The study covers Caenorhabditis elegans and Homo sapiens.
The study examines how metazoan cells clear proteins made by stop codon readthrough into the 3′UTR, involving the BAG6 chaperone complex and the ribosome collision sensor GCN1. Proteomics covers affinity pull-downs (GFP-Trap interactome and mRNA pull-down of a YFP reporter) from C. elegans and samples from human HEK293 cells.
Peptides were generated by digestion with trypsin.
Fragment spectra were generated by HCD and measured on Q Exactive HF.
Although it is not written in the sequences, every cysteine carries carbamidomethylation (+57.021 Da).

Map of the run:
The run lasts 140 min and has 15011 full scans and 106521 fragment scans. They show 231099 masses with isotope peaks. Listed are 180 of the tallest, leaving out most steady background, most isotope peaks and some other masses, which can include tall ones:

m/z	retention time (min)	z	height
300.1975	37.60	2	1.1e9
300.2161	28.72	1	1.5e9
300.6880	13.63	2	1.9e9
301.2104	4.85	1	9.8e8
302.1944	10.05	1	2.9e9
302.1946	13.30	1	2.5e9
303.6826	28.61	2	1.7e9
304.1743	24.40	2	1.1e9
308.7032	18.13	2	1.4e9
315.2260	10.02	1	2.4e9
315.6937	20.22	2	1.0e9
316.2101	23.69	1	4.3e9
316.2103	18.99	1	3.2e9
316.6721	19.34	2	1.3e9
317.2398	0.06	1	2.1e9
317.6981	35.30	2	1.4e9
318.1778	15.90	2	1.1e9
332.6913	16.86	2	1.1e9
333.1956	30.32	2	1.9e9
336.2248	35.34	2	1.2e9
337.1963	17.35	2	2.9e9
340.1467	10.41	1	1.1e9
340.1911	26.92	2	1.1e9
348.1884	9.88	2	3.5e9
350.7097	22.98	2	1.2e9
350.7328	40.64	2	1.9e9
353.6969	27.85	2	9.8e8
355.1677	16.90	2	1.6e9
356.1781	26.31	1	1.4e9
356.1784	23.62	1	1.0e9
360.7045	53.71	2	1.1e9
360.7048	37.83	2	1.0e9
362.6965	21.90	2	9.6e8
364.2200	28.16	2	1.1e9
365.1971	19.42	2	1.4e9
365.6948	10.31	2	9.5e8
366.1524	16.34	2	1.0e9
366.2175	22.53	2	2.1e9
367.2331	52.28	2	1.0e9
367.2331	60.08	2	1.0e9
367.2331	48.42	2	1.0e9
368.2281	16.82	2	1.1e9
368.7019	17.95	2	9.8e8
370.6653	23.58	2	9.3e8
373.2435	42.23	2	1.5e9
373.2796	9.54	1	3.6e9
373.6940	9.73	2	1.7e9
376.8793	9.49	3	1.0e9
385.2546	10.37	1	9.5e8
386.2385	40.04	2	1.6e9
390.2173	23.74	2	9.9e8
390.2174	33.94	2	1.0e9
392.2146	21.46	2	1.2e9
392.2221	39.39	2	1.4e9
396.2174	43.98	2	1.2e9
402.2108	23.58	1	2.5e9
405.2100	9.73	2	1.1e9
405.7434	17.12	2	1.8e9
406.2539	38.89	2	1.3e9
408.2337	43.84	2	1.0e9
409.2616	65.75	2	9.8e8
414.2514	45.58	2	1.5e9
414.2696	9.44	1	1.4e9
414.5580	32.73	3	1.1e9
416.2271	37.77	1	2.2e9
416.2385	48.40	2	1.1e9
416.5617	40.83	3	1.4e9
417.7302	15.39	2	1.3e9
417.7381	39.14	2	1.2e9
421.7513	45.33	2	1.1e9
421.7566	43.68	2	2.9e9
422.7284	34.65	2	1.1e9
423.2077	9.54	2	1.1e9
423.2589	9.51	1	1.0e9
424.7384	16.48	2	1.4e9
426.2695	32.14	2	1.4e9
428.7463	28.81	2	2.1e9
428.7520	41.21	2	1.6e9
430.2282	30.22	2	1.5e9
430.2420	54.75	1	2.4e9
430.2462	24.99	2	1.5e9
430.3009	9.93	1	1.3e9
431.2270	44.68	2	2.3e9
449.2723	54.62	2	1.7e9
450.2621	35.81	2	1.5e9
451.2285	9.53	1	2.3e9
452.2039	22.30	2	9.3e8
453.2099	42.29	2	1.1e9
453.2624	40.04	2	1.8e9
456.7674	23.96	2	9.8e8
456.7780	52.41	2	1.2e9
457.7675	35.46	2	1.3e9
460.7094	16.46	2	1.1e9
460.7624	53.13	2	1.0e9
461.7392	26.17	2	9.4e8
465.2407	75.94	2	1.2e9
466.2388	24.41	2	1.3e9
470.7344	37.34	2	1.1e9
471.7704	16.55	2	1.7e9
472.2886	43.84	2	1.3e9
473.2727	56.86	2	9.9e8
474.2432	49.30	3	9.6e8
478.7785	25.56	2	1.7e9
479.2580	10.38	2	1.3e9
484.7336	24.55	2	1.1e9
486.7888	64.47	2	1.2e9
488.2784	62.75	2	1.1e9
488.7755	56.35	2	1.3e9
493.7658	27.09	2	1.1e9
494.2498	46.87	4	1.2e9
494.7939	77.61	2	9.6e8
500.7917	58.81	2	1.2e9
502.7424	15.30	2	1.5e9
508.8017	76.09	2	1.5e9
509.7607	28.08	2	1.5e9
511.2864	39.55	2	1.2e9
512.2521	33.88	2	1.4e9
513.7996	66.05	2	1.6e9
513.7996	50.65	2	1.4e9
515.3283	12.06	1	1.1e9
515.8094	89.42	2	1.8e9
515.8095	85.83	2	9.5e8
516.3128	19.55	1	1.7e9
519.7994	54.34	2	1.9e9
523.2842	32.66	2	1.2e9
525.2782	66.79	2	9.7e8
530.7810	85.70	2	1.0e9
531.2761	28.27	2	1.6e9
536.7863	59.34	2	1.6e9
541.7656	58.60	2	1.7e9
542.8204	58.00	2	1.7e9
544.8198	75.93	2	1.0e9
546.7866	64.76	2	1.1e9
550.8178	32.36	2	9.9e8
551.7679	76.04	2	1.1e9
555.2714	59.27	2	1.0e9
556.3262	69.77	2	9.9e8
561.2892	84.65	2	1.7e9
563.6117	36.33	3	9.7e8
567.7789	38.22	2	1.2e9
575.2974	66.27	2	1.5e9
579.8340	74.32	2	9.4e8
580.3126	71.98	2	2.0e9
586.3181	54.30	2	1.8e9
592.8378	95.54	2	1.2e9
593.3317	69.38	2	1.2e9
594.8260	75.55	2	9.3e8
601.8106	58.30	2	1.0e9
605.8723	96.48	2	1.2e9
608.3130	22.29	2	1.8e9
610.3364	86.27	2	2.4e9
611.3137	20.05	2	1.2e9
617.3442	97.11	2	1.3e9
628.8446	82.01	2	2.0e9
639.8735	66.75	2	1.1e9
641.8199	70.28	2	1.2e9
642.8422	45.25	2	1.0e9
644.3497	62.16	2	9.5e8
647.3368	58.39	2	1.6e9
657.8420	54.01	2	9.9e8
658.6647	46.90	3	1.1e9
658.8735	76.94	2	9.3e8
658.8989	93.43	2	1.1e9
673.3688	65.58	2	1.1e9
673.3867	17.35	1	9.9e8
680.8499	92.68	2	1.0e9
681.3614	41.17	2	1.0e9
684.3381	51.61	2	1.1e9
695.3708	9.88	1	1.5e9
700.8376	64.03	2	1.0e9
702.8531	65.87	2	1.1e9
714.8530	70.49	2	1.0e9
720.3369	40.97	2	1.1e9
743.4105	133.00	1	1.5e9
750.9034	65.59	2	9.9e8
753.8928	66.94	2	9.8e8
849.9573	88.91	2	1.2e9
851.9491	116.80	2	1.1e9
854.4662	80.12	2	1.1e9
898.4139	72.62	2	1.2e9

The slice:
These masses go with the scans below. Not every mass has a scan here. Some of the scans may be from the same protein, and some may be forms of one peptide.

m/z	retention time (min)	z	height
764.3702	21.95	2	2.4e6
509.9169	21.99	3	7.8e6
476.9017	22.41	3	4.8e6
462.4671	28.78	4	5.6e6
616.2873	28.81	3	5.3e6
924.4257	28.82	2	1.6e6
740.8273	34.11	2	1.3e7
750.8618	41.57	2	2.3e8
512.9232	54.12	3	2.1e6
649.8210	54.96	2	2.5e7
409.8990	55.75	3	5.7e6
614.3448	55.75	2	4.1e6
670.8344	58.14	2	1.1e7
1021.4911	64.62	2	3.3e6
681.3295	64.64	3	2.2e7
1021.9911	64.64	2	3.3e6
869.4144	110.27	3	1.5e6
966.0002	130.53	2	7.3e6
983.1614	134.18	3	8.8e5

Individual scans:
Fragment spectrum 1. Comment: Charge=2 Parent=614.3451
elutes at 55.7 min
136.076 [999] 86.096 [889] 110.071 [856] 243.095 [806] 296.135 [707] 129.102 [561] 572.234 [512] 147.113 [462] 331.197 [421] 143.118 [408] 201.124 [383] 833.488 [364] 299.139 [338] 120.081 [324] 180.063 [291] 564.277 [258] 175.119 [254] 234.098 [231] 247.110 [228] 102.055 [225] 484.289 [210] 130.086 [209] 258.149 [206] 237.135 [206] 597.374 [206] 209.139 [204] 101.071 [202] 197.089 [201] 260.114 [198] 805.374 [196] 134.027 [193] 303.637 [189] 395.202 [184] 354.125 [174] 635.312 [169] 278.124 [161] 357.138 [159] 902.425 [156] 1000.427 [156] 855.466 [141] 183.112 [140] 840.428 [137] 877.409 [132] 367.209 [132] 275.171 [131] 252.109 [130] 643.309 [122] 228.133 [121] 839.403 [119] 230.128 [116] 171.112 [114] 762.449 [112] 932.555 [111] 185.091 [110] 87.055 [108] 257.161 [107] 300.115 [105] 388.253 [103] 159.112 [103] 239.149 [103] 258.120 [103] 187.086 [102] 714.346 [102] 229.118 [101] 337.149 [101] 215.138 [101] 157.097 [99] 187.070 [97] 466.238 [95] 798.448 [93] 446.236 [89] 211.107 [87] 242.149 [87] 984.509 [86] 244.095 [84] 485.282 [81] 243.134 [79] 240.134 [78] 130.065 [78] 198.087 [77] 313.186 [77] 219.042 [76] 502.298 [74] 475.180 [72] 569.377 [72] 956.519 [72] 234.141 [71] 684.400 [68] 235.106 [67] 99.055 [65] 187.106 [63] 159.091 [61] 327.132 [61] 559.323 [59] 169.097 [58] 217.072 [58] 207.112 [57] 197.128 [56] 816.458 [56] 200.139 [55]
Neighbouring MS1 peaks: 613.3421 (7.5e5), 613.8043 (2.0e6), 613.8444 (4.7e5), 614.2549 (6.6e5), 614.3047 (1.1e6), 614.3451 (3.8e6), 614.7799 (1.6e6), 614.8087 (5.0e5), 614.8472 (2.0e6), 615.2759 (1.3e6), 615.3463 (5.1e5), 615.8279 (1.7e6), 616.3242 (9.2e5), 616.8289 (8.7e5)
Sequence: GTHVAFLNLQK
Confidence: 99%
Source protein: TBC1 domain family member 31 (TBC1D31, Q96DN5, Homo sapiens)
Identified fragments:
* 86.096 = imm L/I
* 87.055 = imm N
* 101.071 = imm Q
* 110.071 = imm H
* 120.081 = imm F
* 129.102 = y1-H2O
* 130.086 = y1-NH3
* 147.113 = y1
* 257.161 = y2-H2O
* 275.171 = y2
* 278.124 = b3-H2O
* 296.135 = b3
* 367.209 = a4
* 388.253 = y3
* 395.202 = b4
* 446.236 = int. AFLN
* 466.238 = b5
* 484.289 = y4-H2O
* 502.298 = y4
* 762.449 = y6
* 816.458 = y7-NH3
* 833.488 = y7
* 840.428 = b8
* 932.555 = y8

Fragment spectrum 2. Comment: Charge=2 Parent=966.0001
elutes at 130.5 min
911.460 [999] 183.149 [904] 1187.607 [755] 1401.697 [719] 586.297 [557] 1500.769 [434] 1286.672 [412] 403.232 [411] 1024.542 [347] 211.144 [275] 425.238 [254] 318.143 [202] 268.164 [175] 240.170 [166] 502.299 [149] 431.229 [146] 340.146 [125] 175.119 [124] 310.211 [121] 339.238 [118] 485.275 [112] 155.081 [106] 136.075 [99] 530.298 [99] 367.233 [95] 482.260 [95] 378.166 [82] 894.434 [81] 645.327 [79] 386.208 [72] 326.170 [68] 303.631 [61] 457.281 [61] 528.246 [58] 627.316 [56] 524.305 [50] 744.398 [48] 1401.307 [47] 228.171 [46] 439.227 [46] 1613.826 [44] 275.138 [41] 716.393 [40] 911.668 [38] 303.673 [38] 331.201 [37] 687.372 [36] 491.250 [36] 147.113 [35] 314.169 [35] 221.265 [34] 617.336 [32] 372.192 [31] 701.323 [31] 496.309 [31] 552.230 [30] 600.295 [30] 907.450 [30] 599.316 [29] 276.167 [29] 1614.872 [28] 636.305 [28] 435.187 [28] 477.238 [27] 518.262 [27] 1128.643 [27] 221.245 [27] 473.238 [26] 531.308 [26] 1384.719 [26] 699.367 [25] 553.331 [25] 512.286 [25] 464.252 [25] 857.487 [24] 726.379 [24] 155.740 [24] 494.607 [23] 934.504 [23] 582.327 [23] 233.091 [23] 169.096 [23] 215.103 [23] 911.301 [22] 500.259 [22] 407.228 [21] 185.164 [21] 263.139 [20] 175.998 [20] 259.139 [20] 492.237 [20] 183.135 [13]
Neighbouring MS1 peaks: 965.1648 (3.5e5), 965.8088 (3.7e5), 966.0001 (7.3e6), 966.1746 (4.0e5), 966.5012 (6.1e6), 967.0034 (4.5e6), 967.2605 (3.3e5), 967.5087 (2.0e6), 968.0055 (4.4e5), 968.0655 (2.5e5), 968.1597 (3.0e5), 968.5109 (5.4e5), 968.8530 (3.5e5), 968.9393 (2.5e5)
Sequence: YGPIVDVYIPLDFYTR
Confidence: 99%
Source protein: Serine/arginine-rich splicing factor 12 (SRSF12, Q8WXF0, Homo sapiens)
Identified fragments:
* 136.075 = imm Y
* 155.081 = int. GP
* 175.119 = y1
* 183.149 = int. PI-CO
* 211.144 = int. PI
* 215.103 = int. VD
* 259.139 = y2-NH3
* 263.139 = int. VY
* 268.164 = int. GPI
* 276.167 = y2
* 310.211 = int. PIV
* 314.169 = int. VDV
* 318.143 = b3
* 326.170 = int. PLD
* 367.233 = int. GPIV
* 378.166 = int. DVY
* 403.232 = a4
* 425.238 = int. PIVD
* 431.229 = b4
* 439.227 = y3
* 473.238 = int. PLDF
* 491.250 = int. DVYI
* 502.299 = a5
* 512.286 = b5-H2O
* 524.305 = int. PIVDV
* 530.298 = b5
* 586.297 = y4
* 627.316 = b6-H2O
* 636.305 = int. PLDFY
* 645.327 = b6
* 687.372 = int. PIVDVY
* 701.323 = y5
* 716.393 = a7
* 726.379 = b7-H2O
* 744.398 = b7
* 894.434 = y7-NH3
* 907.450 = b8
* 911.460 = y7
* 1024.542 = y8
* 1187.607 = y9
* 1286.672 = y10
* 1401.697 = y11
* 1500.769 = y12
* 1613.826 = y13

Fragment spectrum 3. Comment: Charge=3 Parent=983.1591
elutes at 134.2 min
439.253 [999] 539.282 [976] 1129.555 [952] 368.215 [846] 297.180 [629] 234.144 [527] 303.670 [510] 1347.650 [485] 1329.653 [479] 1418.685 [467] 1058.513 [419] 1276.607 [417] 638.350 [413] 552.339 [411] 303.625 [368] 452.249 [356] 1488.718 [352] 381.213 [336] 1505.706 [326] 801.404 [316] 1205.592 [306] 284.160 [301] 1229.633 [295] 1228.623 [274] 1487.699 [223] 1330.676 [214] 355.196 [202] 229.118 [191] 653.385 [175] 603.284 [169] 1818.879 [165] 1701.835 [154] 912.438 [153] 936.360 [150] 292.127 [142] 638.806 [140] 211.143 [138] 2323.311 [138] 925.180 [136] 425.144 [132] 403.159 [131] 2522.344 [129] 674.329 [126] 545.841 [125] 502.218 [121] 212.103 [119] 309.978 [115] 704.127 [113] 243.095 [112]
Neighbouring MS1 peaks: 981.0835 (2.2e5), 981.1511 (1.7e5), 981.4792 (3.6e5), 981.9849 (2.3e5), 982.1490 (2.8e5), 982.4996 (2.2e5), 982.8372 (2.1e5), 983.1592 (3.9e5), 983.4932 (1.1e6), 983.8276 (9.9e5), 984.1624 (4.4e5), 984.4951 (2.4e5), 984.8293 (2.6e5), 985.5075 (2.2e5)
Sequence: EVFQTASERVEAEGLAALHSLTACLSR with an M+2 precursor
Confidence: 60%
Alternative assignments: another sequence or form, 40%
Source protein: MMS19 nucleotide excision repair protein homolog (MMS19, Q96T76, Homo sapiens), if the peptide is right
Identified fragments:
* 229.118 = b2
* 638.806 = b11 2+
* 674.329 = b12 2+
* 1129.555 = b10-H2O
* 1228.623 = y11
* 1229.633 = y11 isotope
* 1276.607 = b11
* 1329.653 = b12-H2O
* 1347.650 = b12

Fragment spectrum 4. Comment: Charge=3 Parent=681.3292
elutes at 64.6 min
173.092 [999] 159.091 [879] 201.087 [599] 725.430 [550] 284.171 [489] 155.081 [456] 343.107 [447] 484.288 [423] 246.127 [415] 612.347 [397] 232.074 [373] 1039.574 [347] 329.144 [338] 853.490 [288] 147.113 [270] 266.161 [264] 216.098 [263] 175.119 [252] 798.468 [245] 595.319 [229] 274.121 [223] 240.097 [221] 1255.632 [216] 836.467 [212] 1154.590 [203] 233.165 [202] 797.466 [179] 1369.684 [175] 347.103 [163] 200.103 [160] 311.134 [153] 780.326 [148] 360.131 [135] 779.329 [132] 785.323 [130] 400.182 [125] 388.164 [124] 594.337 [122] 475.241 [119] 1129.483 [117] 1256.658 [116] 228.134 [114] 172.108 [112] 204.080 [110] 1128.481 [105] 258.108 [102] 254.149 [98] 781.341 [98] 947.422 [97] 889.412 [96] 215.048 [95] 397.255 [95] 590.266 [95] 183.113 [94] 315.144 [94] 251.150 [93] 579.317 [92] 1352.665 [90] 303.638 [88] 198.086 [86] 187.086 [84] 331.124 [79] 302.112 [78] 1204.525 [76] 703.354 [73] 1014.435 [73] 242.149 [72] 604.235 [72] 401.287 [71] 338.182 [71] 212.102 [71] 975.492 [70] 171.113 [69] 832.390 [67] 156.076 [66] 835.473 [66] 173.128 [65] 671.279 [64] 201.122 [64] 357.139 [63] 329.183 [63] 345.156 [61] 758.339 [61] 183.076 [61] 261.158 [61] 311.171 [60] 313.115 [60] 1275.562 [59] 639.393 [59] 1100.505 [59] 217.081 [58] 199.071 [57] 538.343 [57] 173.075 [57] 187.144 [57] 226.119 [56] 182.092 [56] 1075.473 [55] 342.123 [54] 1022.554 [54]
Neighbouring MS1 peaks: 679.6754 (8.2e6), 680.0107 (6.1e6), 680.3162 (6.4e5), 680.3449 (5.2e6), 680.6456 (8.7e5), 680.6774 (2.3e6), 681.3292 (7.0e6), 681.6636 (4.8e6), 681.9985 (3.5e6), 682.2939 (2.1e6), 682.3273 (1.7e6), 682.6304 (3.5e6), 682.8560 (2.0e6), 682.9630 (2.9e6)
Sequence: AEQACLNTDWQIQSLHK
Confidence: 99%
Source protein: TBC1 domain family member 31 (TBC1D31, Q96DN5, Homo sapiens)
Identified fragments:
* 147.113 = y1
* 159.091 = imm W
* 172.108 = int. QA-CO
* 173.092 = a2
* 173.128 = int. SL-CO
* 183.076 = b2-H2O
* 183.113 = int. SL-H2O
* 198.086 = int. NT-H2O
* 199.071 = int. TD-H2O
* 200.103 = int. QA
* 201.087 = b2
* 201.122 = int. SL
* 204.080 = int. AC-CO
* 216.098 = int. NT
* 217.081 = int. TD
* 228.134 = int. LN
* 232.074 = int. AC
* 240.097 = int. EQ-H2O
* 242.149 = int. QI
* 246.127 = int. CL-CO
* 251.150 = int. LH
* 258.108 = int. EQ
* 266.161 = y2-H2O
* 274.121 = int. CL
* 284.171 = y2
* 302.112 = int. DW
* 311.134 = b3-H2O
* 311.171 = int. LNT-H2O
* 313.115 = int. NTD-H2O
* 315.144 = int. WQ
* 329.144 = b3
* 329.183 = int. LNT
* 331.124 = int. NTD
* 338.182 = int. SLH
* 345.156 = int. ACL
* 360.131 = int. QAC
* 388.164 = int. CLN
* 397.255 = y3
* 400.182 = b4
* 484.288 = y4
* 594.337 = y5-H2O
* 595.319 = y5-NH3
* 612.347 = y5
* 725.430 = y6
* 835.473 = y7-H2O
* 836.467 = y7-NH3
* 853.490 = y7
* 1039.574 = y8
* 1154.590 = y9
* 1255.632 = y10
* 1352.665 = y11-NH3
* 1369.684 = y11

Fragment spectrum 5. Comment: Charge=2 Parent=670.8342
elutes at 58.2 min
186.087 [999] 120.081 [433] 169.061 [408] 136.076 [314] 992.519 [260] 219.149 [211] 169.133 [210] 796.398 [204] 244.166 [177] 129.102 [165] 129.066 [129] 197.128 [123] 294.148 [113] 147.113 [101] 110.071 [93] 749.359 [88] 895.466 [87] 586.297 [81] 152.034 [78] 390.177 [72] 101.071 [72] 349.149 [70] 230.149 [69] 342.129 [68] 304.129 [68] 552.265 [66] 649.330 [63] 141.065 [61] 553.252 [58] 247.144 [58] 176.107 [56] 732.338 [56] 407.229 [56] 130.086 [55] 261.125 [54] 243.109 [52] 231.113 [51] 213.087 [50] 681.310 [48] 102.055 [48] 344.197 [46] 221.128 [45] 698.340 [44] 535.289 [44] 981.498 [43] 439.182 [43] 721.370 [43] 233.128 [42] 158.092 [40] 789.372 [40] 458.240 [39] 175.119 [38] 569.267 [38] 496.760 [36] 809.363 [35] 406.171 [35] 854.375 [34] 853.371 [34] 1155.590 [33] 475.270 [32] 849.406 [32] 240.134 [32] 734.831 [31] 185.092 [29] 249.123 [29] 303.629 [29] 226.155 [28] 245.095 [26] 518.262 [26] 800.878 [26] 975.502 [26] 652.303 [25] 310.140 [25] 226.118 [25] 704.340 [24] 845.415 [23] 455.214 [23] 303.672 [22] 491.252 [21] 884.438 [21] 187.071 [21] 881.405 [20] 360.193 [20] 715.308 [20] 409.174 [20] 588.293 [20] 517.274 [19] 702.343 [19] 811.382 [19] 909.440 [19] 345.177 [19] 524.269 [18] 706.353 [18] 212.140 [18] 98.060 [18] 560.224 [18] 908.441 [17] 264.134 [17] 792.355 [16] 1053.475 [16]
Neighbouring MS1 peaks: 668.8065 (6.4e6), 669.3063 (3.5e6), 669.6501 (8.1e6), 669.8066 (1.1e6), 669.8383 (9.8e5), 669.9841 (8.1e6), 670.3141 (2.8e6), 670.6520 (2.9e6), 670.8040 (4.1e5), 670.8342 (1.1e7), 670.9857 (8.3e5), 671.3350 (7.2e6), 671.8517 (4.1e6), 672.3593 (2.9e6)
Sequence: GQYPVFNQYPK
Confidence: 99%
Source protein: TBC1 domain family member 31 (TBC1D31, Q96DN5, Homo sapiens)
Identified fragments:
* 101.071 = imm Q
* 120.081 = imm F
* 129.102 = y1-H2O
* 130.086 = y1-NH3
* 136.076 = imm Y
* 147.113 = y1
* 158.092 = a2
* 169.061 = b2-NH3
* 169.133 = int. PV-CO
* 186.087 = b2
* 197.128 = int. PV
* 219.149 = int. VF-CO
* 226.155 = y2-H2O
* 233.128 = int. YP-CO
* 243.109 = int. NQ
* 244.166 = y2
* 247.144 = int. VF
* 261.125 = int. YP
* 344.197 = int. PVF
* 349.149 = b3
* 360.193 = int. YPV
* 390.177 = int. FNQ
* 406.171 = int. NQY
* 407.229 = y3
* 458.240 = int. PVFN
* 496.760 = y8 2+
* 517.274 = y4-H2O
* 518.262 = y4-NH3
* 535.289 = y4
* 586.297 = int. PVFNQ
* 649.330 = y5
* 749.359 = int. PVFNQY
* 796.398 = y6
* 895.466 = y7
* 975.502 = y8-NH3
* 992.519 = y8
* 1155.590 = y9

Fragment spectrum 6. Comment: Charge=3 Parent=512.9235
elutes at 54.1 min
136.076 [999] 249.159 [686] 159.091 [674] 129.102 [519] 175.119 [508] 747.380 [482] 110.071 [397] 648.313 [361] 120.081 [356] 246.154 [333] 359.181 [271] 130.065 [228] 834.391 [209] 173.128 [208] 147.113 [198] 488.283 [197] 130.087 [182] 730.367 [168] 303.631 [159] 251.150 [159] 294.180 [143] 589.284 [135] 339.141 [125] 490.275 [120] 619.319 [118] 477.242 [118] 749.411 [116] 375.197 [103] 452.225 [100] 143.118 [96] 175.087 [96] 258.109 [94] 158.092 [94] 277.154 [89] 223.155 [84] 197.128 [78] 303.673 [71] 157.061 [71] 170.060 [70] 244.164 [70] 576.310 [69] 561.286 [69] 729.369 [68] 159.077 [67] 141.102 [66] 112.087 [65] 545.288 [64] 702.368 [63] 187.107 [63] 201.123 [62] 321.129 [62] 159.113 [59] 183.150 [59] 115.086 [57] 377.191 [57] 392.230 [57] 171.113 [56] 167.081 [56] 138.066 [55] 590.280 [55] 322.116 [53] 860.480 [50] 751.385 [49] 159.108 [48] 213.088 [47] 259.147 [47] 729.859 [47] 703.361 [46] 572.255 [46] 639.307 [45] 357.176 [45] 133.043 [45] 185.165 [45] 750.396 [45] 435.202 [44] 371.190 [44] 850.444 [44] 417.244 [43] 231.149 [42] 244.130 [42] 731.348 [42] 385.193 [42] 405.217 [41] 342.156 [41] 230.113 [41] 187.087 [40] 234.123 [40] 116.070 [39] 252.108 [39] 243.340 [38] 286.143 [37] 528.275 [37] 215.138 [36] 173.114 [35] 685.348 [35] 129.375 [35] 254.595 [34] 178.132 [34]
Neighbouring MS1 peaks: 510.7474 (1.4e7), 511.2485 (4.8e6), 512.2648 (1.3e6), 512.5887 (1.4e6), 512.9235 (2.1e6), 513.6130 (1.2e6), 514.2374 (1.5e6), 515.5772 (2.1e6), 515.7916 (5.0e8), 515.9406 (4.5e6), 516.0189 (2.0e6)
Sequence: SNHLHLWCLEAR with an M+1 precursor
Confidence: 99%
Source protein: TBC1 domain family member 31 (TBC1D31, Q96DN5, Homo sapiens)
Identified fragments:
* 110.071 = imm H
* 112.087 = imm R-NH3
* 133.043 = imm C(cam)
* 158.092 = y1-NH3
* 159.091 = imm W
* 175.119 = y1
* 246.154 = y2
* 286.143 = b5-H2O 2+
* 321.129 = b3-H2O
* 322.116 = b3-NH3
* 339.141 = b3
* 375.197 = y3
* 435.202 = b4-NH3
* 452.225 = b4
* 488.283 = y4
* 561.286 = a5
* 572.255 = b5-NH3
* 589.284 = b5
* 648.313 = y5
* 702.368 = b6
* 834.391 = y6

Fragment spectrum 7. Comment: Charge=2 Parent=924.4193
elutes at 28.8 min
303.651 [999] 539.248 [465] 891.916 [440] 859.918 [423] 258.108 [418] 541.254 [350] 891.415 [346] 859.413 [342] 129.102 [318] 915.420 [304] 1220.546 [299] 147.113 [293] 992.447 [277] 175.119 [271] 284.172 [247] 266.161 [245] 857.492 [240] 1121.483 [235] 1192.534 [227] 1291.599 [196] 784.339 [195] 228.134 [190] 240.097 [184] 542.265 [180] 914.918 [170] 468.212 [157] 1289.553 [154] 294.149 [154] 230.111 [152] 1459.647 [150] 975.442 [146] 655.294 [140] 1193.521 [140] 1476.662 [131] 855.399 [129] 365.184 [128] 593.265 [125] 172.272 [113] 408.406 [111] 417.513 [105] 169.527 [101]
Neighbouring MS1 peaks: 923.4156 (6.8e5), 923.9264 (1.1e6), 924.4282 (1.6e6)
Sequence: QEINAAVEHAENPCHK with an M+1 precursor
Confidence: 55%
Alternative assignments: QEIN(+0.98)AAVEHAENPCHK, 35%
Source protein: TBC1 domain family member 31 (TBC1D31, Q96DN5, Homo sapiens)
Identified fragments (first sequence):
* 129.102 = y1-H2O
* 147.113 = y1
* 228.134 = int. IN
* 230.111 = a2
* 240.097 = b2-H2O
* 258.108 = b2
* 266.161 = y2-H2O
* 284.172 = y2
* 468.212 = b4-NH3
* 539.248 = b5-NH3
* 541.254 = y4
* 655.294 = y5
* 784.339 = y6
* 914.918 = parent-H2O 2+
* 915.420 = parent-NH3 2+
* 975.442 = b9-NH3
* 1121.483 = y9
* 1220.546 = y10
* 1459.647 = y13-NH3
* 1476.662 = y13

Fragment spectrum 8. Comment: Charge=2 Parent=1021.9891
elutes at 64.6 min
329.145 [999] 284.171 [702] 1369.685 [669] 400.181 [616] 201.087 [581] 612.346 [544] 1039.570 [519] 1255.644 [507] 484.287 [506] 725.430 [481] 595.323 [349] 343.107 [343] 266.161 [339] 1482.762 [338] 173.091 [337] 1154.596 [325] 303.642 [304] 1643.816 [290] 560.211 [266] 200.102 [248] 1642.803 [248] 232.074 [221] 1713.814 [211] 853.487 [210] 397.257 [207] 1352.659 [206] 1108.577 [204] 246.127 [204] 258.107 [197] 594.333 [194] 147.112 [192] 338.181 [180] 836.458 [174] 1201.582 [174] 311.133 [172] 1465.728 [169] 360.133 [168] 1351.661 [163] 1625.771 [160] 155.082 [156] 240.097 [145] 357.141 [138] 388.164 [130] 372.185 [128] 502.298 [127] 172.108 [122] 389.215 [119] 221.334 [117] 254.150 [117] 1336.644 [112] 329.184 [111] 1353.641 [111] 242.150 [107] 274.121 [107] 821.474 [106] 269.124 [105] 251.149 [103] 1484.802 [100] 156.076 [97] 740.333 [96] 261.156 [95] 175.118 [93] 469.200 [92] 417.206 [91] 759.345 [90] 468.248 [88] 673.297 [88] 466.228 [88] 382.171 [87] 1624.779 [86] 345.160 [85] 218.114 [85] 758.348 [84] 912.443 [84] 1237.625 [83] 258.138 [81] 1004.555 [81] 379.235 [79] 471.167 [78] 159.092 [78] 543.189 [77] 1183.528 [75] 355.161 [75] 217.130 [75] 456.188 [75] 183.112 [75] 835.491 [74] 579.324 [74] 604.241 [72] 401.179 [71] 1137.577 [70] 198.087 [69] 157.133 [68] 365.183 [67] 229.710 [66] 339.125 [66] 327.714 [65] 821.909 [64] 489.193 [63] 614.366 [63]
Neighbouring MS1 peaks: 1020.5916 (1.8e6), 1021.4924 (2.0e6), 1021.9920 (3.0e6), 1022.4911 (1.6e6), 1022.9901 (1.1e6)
Sequence: AEQACLNTDWQIQSLHK with an M+1 precursor
Confidence: 99%
Source protein: TBC1 domain family member 31 (TBC1D31, Q96DN5, Homo sapiens)
Identified fragments:
* 147.112 = y1
* 159.092 = imm W
* 172.108 = int. QA-CO
* 173.091 = a2
* 200.102 = int. QA
* 201.087 = b2
* 232.074 = int. AC
* 240.097 = int. EQ-H2O
* 242.150 = int. QI
* 246.127 = int. CL-CO
* 251.149 = int. LH
* 258.107 = int. EQ
* 266.161 = y2-H2O
* 274.121 = int. CL
* 284.171 = y2
* 311.133 = b3-H2O
* 329.145 = b3
* 329.184 = int. LNT
* 338.181 = int. SLH
* 345.160 = int. ACL
* 360.133 = int. QAC
* 372.185 = a4
* 382.171 = b4-H2O
* 388.164 = int. CLN
* 397.257 = y3
* 400.181 = b4
* 484.287 = y4
* 543.189 = b5-NH3
* 560.211 = b5
* 594.333 = y5-H2O
* 595.323 = y5-NH3
* 612.346 = y5
* 673.297 = b6
* 725.430 = y6
* 821.909 = y13 2+
* 836.458 = y7-NH3
* 853.487 = y7
* 912.443 = y15-H2O 2+
* 1039.570 = y8
* 1137.577 = y9-NH3
* 1154.596 = y9
* 1237.625 = y10-H2O
* 1255.644 = y10
* 1351.661 = y11-H2O
* 1352.659 = y11-NH3
* 1369.685 = y11
* 1465.728 = y12-NH3
* 1482.762 = y12
* 1624.779 = y13-H2O
* 1625.771 = y13-NH3
* 1642.803 = y13
* 1643.816 = y13 isotope

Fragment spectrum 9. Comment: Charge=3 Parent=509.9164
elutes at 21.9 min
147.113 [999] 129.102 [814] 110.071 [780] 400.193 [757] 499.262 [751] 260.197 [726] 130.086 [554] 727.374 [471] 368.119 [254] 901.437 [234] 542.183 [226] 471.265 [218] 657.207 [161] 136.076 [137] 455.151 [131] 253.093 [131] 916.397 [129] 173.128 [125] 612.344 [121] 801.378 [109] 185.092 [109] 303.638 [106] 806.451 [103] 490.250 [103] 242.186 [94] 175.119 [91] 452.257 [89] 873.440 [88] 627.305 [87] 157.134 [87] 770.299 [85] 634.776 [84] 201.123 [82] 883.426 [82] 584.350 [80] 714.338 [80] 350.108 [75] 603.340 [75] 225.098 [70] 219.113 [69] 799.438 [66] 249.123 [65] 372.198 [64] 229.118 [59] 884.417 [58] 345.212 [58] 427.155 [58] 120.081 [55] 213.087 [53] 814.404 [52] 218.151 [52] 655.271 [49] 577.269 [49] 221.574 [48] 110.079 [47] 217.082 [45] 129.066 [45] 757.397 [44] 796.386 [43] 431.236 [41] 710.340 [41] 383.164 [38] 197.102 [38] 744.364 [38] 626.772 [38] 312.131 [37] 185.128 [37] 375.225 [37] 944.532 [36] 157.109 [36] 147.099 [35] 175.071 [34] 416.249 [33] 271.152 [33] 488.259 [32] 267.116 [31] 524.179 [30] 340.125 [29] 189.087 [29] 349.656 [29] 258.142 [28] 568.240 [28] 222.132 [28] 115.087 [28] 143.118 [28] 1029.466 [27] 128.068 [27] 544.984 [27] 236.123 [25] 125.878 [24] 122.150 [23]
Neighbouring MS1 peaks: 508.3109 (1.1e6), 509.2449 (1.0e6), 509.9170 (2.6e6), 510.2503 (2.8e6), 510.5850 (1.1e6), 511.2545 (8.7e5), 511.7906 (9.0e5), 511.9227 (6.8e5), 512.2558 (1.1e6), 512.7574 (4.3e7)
Sequence: RGGEVLDSSHDDIK
Confidence: 99%
Source protein: ATP-dependent clpX-like chaperone, mitochondrial (CLPX, O76031, Homo sapiens)
Identified fragments:
* 110.071 = imm H
* 129.102 = y1-H2O
* 130.086 = y1-NH3
* 147.113 = y1
* 175.071 = int. SS
* 197.102 = b2-NH3
* 201.123 = int. EV-CO
* 225.098 = int. SH
* 229.118 = int. EV
* 242.186 = y2-H2O
* 253.093 = int. HD
* 260.197 = y2
* 271.152 = b3
* 312.131 = int. SSH
* 340.125 = int. SHD
* 368.119 = int. HDD
* 372.198 = a4
* 375.225 = y3
* 383.164 = b4-NH3
* 400.193 = b4
* 427.155 = int. DSSH
* 455.151 = int. SHDD
* 471.265 = a5
* 490.250 = y4
* 499.262 = b5
* 577.269 = b11 2+
* 584.350 = a6
* 612.344 = b6
* 627.305 = y5
* 634.776 = b12 2+
* 710.340 = b7-NH3
* 714.338 = y6
* 727.374 = b7
* 796.386 = b8-H2O
* 801.378 = y7
* 814.404 = b8
* 873.440 = a9
* 883.426 = b9-H2O
* 884.417 = b9-NH3
* 901.437 = b9
* 916.397 = y8
* 1029.466 = y9

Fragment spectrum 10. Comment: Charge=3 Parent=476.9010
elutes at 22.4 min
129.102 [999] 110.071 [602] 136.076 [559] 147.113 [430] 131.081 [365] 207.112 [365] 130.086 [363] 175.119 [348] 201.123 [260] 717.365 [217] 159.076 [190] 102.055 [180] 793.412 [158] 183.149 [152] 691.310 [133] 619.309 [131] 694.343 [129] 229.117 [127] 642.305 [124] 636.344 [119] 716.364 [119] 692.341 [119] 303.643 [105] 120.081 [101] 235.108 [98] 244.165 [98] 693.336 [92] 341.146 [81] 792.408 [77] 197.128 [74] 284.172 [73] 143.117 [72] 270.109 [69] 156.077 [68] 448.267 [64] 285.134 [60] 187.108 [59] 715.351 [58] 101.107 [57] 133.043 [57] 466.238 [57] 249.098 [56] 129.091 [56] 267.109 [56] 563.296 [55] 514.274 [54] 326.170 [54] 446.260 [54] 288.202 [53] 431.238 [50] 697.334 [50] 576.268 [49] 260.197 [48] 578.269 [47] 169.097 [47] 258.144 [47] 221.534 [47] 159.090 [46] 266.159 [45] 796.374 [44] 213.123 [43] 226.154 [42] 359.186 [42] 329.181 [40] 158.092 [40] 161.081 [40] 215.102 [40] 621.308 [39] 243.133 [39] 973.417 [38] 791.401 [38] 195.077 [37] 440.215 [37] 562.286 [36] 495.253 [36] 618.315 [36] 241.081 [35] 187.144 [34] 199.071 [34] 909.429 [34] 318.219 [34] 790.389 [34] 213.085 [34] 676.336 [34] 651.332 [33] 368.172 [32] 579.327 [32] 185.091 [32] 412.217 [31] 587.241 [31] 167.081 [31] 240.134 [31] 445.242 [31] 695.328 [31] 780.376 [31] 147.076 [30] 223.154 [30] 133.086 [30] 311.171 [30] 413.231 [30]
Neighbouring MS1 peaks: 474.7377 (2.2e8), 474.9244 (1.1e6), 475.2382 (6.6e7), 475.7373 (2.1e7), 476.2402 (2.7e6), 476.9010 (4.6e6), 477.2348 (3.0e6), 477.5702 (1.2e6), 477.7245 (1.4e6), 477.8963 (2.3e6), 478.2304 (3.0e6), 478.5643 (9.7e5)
Sequence: KVDLEEHM(+15.99)FHK
Confidence: 98%
Source protein: TBC1 domain family member 31 (TBC1D31, Q96DN5, Homo sapiens)
Identified fragments:
* 101.107 = a1
* 102.055 = imm E
* 110.071 = imm H
* 120.081 = imm F
* 129.102 = y1-H2O
* 130.086 = y1-NH3
* 147.113 = y1
* 266.159 = y2-H2O
* 284.172 = y2
* 326.170 = b3-NH3
* 413.231 = y3-H2O
* 431.238 = y3
* 514.274 = y4-CH4SO
* 578.269 = y4
* 651.332 = y5-CH4SO
* 697.334 = b6-NH3
* 780.376 = y6-CH4SO
* 973.417 = y7
Likely co-fragmented peptide: KAEPSEVDMNSPK, charge 3, m/z 477.90; its peaks: y2 244.165, b3 329.181, y4 445.242, b6 642.305, y6 691.310

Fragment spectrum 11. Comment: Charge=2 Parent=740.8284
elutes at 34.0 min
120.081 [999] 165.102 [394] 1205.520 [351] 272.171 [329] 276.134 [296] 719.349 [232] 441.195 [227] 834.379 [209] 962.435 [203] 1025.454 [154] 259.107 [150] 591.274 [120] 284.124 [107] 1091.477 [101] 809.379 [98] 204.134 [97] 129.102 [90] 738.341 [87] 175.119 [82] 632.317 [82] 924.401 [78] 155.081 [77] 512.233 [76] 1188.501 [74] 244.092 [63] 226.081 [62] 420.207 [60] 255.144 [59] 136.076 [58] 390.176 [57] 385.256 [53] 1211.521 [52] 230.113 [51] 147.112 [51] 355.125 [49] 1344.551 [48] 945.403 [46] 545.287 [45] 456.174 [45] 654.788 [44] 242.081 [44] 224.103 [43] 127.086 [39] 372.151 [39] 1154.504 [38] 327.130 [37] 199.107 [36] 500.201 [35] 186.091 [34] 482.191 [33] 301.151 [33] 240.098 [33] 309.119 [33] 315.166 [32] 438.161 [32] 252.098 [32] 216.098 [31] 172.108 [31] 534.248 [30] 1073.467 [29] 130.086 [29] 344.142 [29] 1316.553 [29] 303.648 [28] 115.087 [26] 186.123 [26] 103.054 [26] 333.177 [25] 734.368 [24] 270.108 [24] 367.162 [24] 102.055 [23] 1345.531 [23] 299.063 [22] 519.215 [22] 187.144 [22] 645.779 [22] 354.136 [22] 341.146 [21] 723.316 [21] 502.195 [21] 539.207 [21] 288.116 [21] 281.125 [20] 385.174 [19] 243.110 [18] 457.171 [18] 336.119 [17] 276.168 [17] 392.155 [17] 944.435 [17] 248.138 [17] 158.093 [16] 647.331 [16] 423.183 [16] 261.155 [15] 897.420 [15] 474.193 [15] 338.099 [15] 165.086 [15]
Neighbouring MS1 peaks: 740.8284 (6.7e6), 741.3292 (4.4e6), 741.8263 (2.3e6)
Sequence: FQNEQDSSCLPR
Confidence: 99%
Source protein: TBC1 domain family member 31 (TBC1D31, Q96DN5, Homo sapiens)
Identified fragments:
* 102.055 = imm E
* 120.081 = imm F
* 158.093 = y1-NH3
* 175.119 = y1
* 216.098 = int. NE-CO
* 226.081 = int. NE-H2O
* 243.110 = int. QN
* 244.092 = int. NE
* 248.138 = a2
* 255.144 = y2-NH3
* 259.107 = b2-NH3
* 272.171 = y2
* 276.134 = b2
* 372.151 = int. QNE
* 385.256 = y3
* 390.176 = b3
* 502.195 = b4-NH3
* 519.215 = b4
* 545.287 = y4
* 632.317 = y5
* 719.349 = y6
* 834.379 = y7
* 945.403 = y8-NH3
* 962.435 = y8
* 1073.467 = y9-H2O
* 1091.477 = y9
* 1188.501 = y10-NH3
* 1205.520 = y10
* 1316.553 = y11-NH3
Likely co-fragmented peptide: DGPGETDAFGNSEGK, charge 2, m/z 740.82; its peaks: y1 147.112, y2 204.134, b3 270.108, b4 327.130, y3 333.177, y4 420.207, b5 456.174, y5 534.248, y6 591.274, y7 738.341, y8 809.379, y9 924.401, y10 1025.454, y12 1211.521

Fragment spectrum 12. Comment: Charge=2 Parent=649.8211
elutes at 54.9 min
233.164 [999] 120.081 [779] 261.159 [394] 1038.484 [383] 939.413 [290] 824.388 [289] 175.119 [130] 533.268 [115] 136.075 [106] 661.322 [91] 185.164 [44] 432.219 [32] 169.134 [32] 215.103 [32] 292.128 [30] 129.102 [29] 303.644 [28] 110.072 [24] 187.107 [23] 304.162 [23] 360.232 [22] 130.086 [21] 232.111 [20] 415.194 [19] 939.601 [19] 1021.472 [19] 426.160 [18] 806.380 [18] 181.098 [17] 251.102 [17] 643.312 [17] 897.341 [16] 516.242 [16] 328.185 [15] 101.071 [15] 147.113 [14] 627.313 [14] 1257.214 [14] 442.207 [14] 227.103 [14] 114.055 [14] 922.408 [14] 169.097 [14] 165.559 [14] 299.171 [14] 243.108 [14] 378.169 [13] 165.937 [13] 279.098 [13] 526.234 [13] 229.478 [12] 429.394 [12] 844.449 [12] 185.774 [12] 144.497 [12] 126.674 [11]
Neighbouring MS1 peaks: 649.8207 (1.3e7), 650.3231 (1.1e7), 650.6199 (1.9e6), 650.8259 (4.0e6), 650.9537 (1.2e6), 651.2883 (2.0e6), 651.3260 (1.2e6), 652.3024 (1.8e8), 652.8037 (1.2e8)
Sequence: FIVDYQTQER
Confidence: 99%
Source protein: TBC1 domain family member 31 (TBC1D31, Q96DN5, Homo sapiens)
Identified fragments:
* 101.071 = imm Q
* 120.081 = imm F
* 136.075 = imm Y
* 175.119 = y1
* 187.107 = int. VD-CO
* 215.103 = int. VD
* 233.164 = a2
* 251.102 = int. DY-CO
* 261.159 = b2
* 279.098 = int. DY
* 292.128 = int. YQ
* 304.162 = y2
* 328.185 = int. IVD
* 360.232 = b3
* 415.194 = y3-NH3
* 432.219 = y3
* 516.242 = y4-NH3
* 533.268 = y4
* 643.312 = y5-H2O
* 661.322 = y5
* 806.380 = y6-H2O
* 824.388 = y6
* 939.413 = y7
* 1038.484 = y8

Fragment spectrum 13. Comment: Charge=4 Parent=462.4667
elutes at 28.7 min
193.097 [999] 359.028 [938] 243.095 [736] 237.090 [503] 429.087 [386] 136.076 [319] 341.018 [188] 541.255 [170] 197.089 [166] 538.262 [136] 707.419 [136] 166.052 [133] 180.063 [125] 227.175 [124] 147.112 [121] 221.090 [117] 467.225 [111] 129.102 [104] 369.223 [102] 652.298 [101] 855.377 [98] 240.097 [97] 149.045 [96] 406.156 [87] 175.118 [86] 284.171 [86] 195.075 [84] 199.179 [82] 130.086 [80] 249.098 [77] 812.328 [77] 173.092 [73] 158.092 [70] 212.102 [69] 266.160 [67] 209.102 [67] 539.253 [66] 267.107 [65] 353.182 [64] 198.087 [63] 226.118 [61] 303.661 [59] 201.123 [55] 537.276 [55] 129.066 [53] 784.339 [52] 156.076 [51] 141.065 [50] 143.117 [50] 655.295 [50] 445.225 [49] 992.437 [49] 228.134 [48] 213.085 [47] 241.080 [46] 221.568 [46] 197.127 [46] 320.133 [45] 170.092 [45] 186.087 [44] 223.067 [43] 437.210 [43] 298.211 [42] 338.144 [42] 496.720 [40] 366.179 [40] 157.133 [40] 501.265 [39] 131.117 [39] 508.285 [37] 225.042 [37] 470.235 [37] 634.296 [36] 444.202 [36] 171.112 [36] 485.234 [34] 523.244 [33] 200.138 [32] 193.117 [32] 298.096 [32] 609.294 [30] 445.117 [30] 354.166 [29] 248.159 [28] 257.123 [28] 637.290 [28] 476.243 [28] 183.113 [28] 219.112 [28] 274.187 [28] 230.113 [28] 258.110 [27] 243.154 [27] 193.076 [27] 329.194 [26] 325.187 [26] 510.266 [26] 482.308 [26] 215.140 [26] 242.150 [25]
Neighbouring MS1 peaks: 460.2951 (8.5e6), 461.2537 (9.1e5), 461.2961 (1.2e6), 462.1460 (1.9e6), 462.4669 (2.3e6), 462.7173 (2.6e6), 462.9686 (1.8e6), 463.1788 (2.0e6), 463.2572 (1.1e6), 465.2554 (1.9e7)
Sequence: QEINAAVEHAENPCHK
Confidence: 99%
Source protein: TBC1 domain family member 31 (TBC1D31, Q96DN5, Homo sapiens)
Identified fragments:
* 129.102 = y1-H2O
* 130.086 = y1-NH3
* 147.112 = y1
* 230.113 = a2
* 240.097 = b2-H2O
* 241.080 = b2-NH3
* 258.110 = b2
* 266.160 = y2-H2O
* 284.171 = y2
* 353.182 = b3-H2O
* 354.166 = b3-NH3
* 444.202 = y3
* 467.225 = b4-H2O
* 485.234 = b4
* 496.720 = y8 2+
* 523.244 = y4-H2O
* 538.262 = b5-H2O
* 541.255 = y4
* 609.294 = b6-H2O
* 637.290 = y11-H2O 2+
* 655.295 = y5
* 784.339 = y6
* 855.377 = y7
* 992.437 = y8

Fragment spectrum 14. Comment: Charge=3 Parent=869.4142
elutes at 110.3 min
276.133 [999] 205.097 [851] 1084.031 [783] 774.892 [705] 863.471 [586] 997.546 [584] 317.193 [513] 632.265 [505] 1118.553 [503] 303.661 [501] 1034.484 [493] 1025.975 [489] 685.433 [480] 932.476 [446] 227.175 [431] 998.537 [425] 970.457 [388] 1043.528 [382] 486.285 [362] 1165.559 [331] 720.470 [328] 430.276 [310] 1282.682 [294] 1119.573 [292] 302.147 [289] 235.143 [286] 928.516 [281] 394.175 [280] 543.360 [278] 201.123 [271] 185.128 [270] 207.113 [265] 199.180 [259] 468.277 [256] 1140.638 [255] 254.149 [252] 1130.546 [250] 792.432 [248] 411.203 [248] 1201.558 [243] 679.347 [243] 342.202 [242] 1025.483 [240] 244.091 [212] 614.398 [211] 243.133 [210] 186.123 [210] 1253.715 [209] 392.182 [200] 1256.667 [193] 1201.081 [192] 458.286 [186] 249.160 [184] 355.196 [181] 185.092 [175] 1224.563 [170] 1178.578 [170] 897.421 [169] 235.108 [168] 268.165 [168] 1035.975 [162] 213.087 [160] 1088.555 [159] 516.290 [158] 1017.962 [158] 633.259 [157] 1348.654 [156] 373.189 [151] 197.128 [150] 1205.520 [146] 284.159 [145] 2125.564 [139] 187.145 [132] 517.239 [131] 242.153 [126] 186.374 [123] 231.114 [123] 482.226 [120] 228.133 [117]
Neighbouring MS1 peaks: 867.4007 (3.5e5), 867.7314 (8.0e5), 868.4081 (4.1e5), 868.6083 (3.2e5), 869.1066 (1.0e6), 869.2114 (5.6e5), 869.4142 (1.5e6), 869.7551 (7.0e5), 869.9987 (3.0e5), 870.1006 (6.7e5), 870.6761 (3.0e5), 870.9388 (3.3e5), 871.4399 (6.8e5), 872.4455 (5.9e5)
Sequence: GFAYVQFEDVRDAEDALYNLNR with an M+1 precursor
Confidence: 99%
Source protein: Serine/arginine-rich splicing factor 12 (SRSF12, Q8WXF0, Homo sapiens)
Identified fragments:
* 205.097 = b2
* 276.133 = b3
* 516.290 = y4
* 679.347 = y5
* 774.892 = y13 2+
* 792.432 = y6
* 863.471 = y7
* 970.457 = y16 2+
* 1025.483 = y17-H2O 2+
* 1025.975 = y17-NH3 2+
* 1034.484 = y17 2+
* 1084.031 = y18 2+
* 1165.559 = y19 2+
* 1178.578 = y10
* 1201.081 = y20 2+

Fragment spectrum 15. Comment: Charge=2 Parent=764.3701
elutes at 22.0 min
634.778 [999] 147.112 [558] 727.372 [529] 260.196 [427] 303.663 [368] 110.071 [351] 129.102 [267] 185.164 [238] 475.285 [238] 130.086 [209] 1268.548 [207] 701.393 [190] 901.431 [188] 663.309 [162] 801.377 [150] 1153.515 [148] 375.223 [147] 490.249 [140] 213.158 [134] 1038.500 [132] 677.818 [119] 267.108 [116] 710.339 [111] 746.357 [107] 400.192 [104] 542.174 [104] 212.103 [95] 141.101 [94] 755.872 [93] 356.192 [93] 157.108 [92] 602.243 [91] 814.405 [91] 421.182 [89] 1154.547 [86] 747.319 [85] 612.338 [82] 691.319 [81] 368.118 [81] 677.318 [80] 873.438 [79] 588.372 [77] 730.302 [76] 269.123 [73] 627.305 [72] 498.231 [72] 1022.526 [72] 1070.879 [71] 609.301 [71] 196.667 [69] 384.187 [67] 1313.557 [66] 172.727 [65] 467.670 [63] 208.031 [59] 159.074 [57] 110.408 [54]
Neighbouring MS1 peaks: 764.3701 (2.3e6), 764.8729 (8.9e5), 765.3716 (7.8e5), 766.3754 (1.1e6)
The same neutral mass as scan 9, at another charge and at about the same time. Shared peaks include that scan's b9, b12 2+, y1, y2, y3, y4, y5 and y7.
Sequence: RGGEVLDSSHDDIK
Confidence: 99%
Source protein: ATP-dependent clpX-like chaperone, mitochondrial (CLPX, O76031, Homo sapiens)
Identified fragments:
* 110.071 = imm H
* 129.102 = y1-H2O
* 130.086 = y1-NH3
* 147.112 = y1
* 185.164 = int. VL-CO
* 213.158 = int. VL
* 260.196 = y2
* 368.118 = int. HDD
* 375.223 = y3
* 400.192 = b4
* 490.249 = y4
* 609.301 = y5-H2O
* 612.338 = b6
* 627.305 = y5
* 634.778 = b12 2+
* 677.318 = y13-H2O 2+
* 677.818 = y13-H2O 2+ isotope
* 691.319 = b13 2+
* 710.339 = b7-NH3
* 727.372 = b7
* 801.377 = y7
* 814.405 = b8
* 873.438 = a9
* 901.431 = b9
* 1038.500 = b10
* 1153.515 = b11
* 1268.548 = b12

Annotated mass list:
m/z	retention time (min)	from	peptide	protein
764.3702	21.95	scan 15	RGGEVLDSSHDDIK	CLPX
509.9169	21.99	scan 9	RGGEVLDSSHDDIK	CLPX
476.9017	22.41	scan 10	KVDLEEHM(+15.99)FHK	TBC1D31
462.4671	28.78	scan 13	QEINAAVEHAENPCHK	TBC1D31
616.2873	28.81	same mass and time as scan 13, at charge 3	QEINAAVEHAENPCHK	TBC1D31
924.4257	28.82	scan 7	QEINAAVEHAENPCHK with an M+1 precursor (uncertain)	TBC1D31
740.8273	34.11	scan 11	FQNEQDSSCLPR	TBC1D31
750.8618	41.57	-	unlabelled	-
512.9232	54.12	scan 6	SNHLHLWCLEAR with an M+1 precursor	TBC1D31
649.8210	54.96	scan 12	FIVDYQTQER	TBC1D31
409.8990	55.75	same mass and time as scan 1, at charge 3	GTHVAFLNLQK	TBC1D31
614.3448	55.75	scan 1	GTHVAFLNLQK	TBC1D31
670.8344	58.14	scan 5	GQYPVFNQYPK	TBC1D31
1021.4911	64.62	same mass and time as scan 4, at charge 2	AEQACLNTDWQIQSLHK	TBC1D31
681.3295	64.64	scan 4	AEQACLNTDWQIQSLHK	TBC1D31
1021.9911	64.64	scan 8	AEQACLNTDWQIQSLHK with an M+1 precursor	TBC1D31
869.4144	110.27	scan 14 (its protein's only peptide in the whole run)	GFAYVQFEDVRDAEDALYNLNR with an M+1 precursor	SRSF12 (rests on one peptide)
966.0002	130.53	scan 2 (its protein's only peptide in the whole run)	YGPIVDVYIPLDFYTR	SRSF12 (rests on one peptide)
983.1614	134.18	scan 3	EVFQTASERVEAEGLAALHSLTACLSR with an M+2 precursor (uncertain)	MMS19, if the peptide is right

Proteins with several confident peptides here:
- Scans 1, 4, 5, 6, 7, 8, 10, 11, 12 and 13: 8 peptides of TBC1 domain family member 31 (TBC1D31, Q96DN5, Homo sapiens). These scans cover residues 235-246, 454-464, 672-692, 856-866, 889-905, 976-991 and 996-1007 of its 1066 residues.
- Scans 2 and 14: 2 peptides of Serine/arginine-rich splicing factor 12 (SRSF12, Q8WXF0, Homo sapiens). These scans cover residues 33-48 and 52-73 of its 261 residues.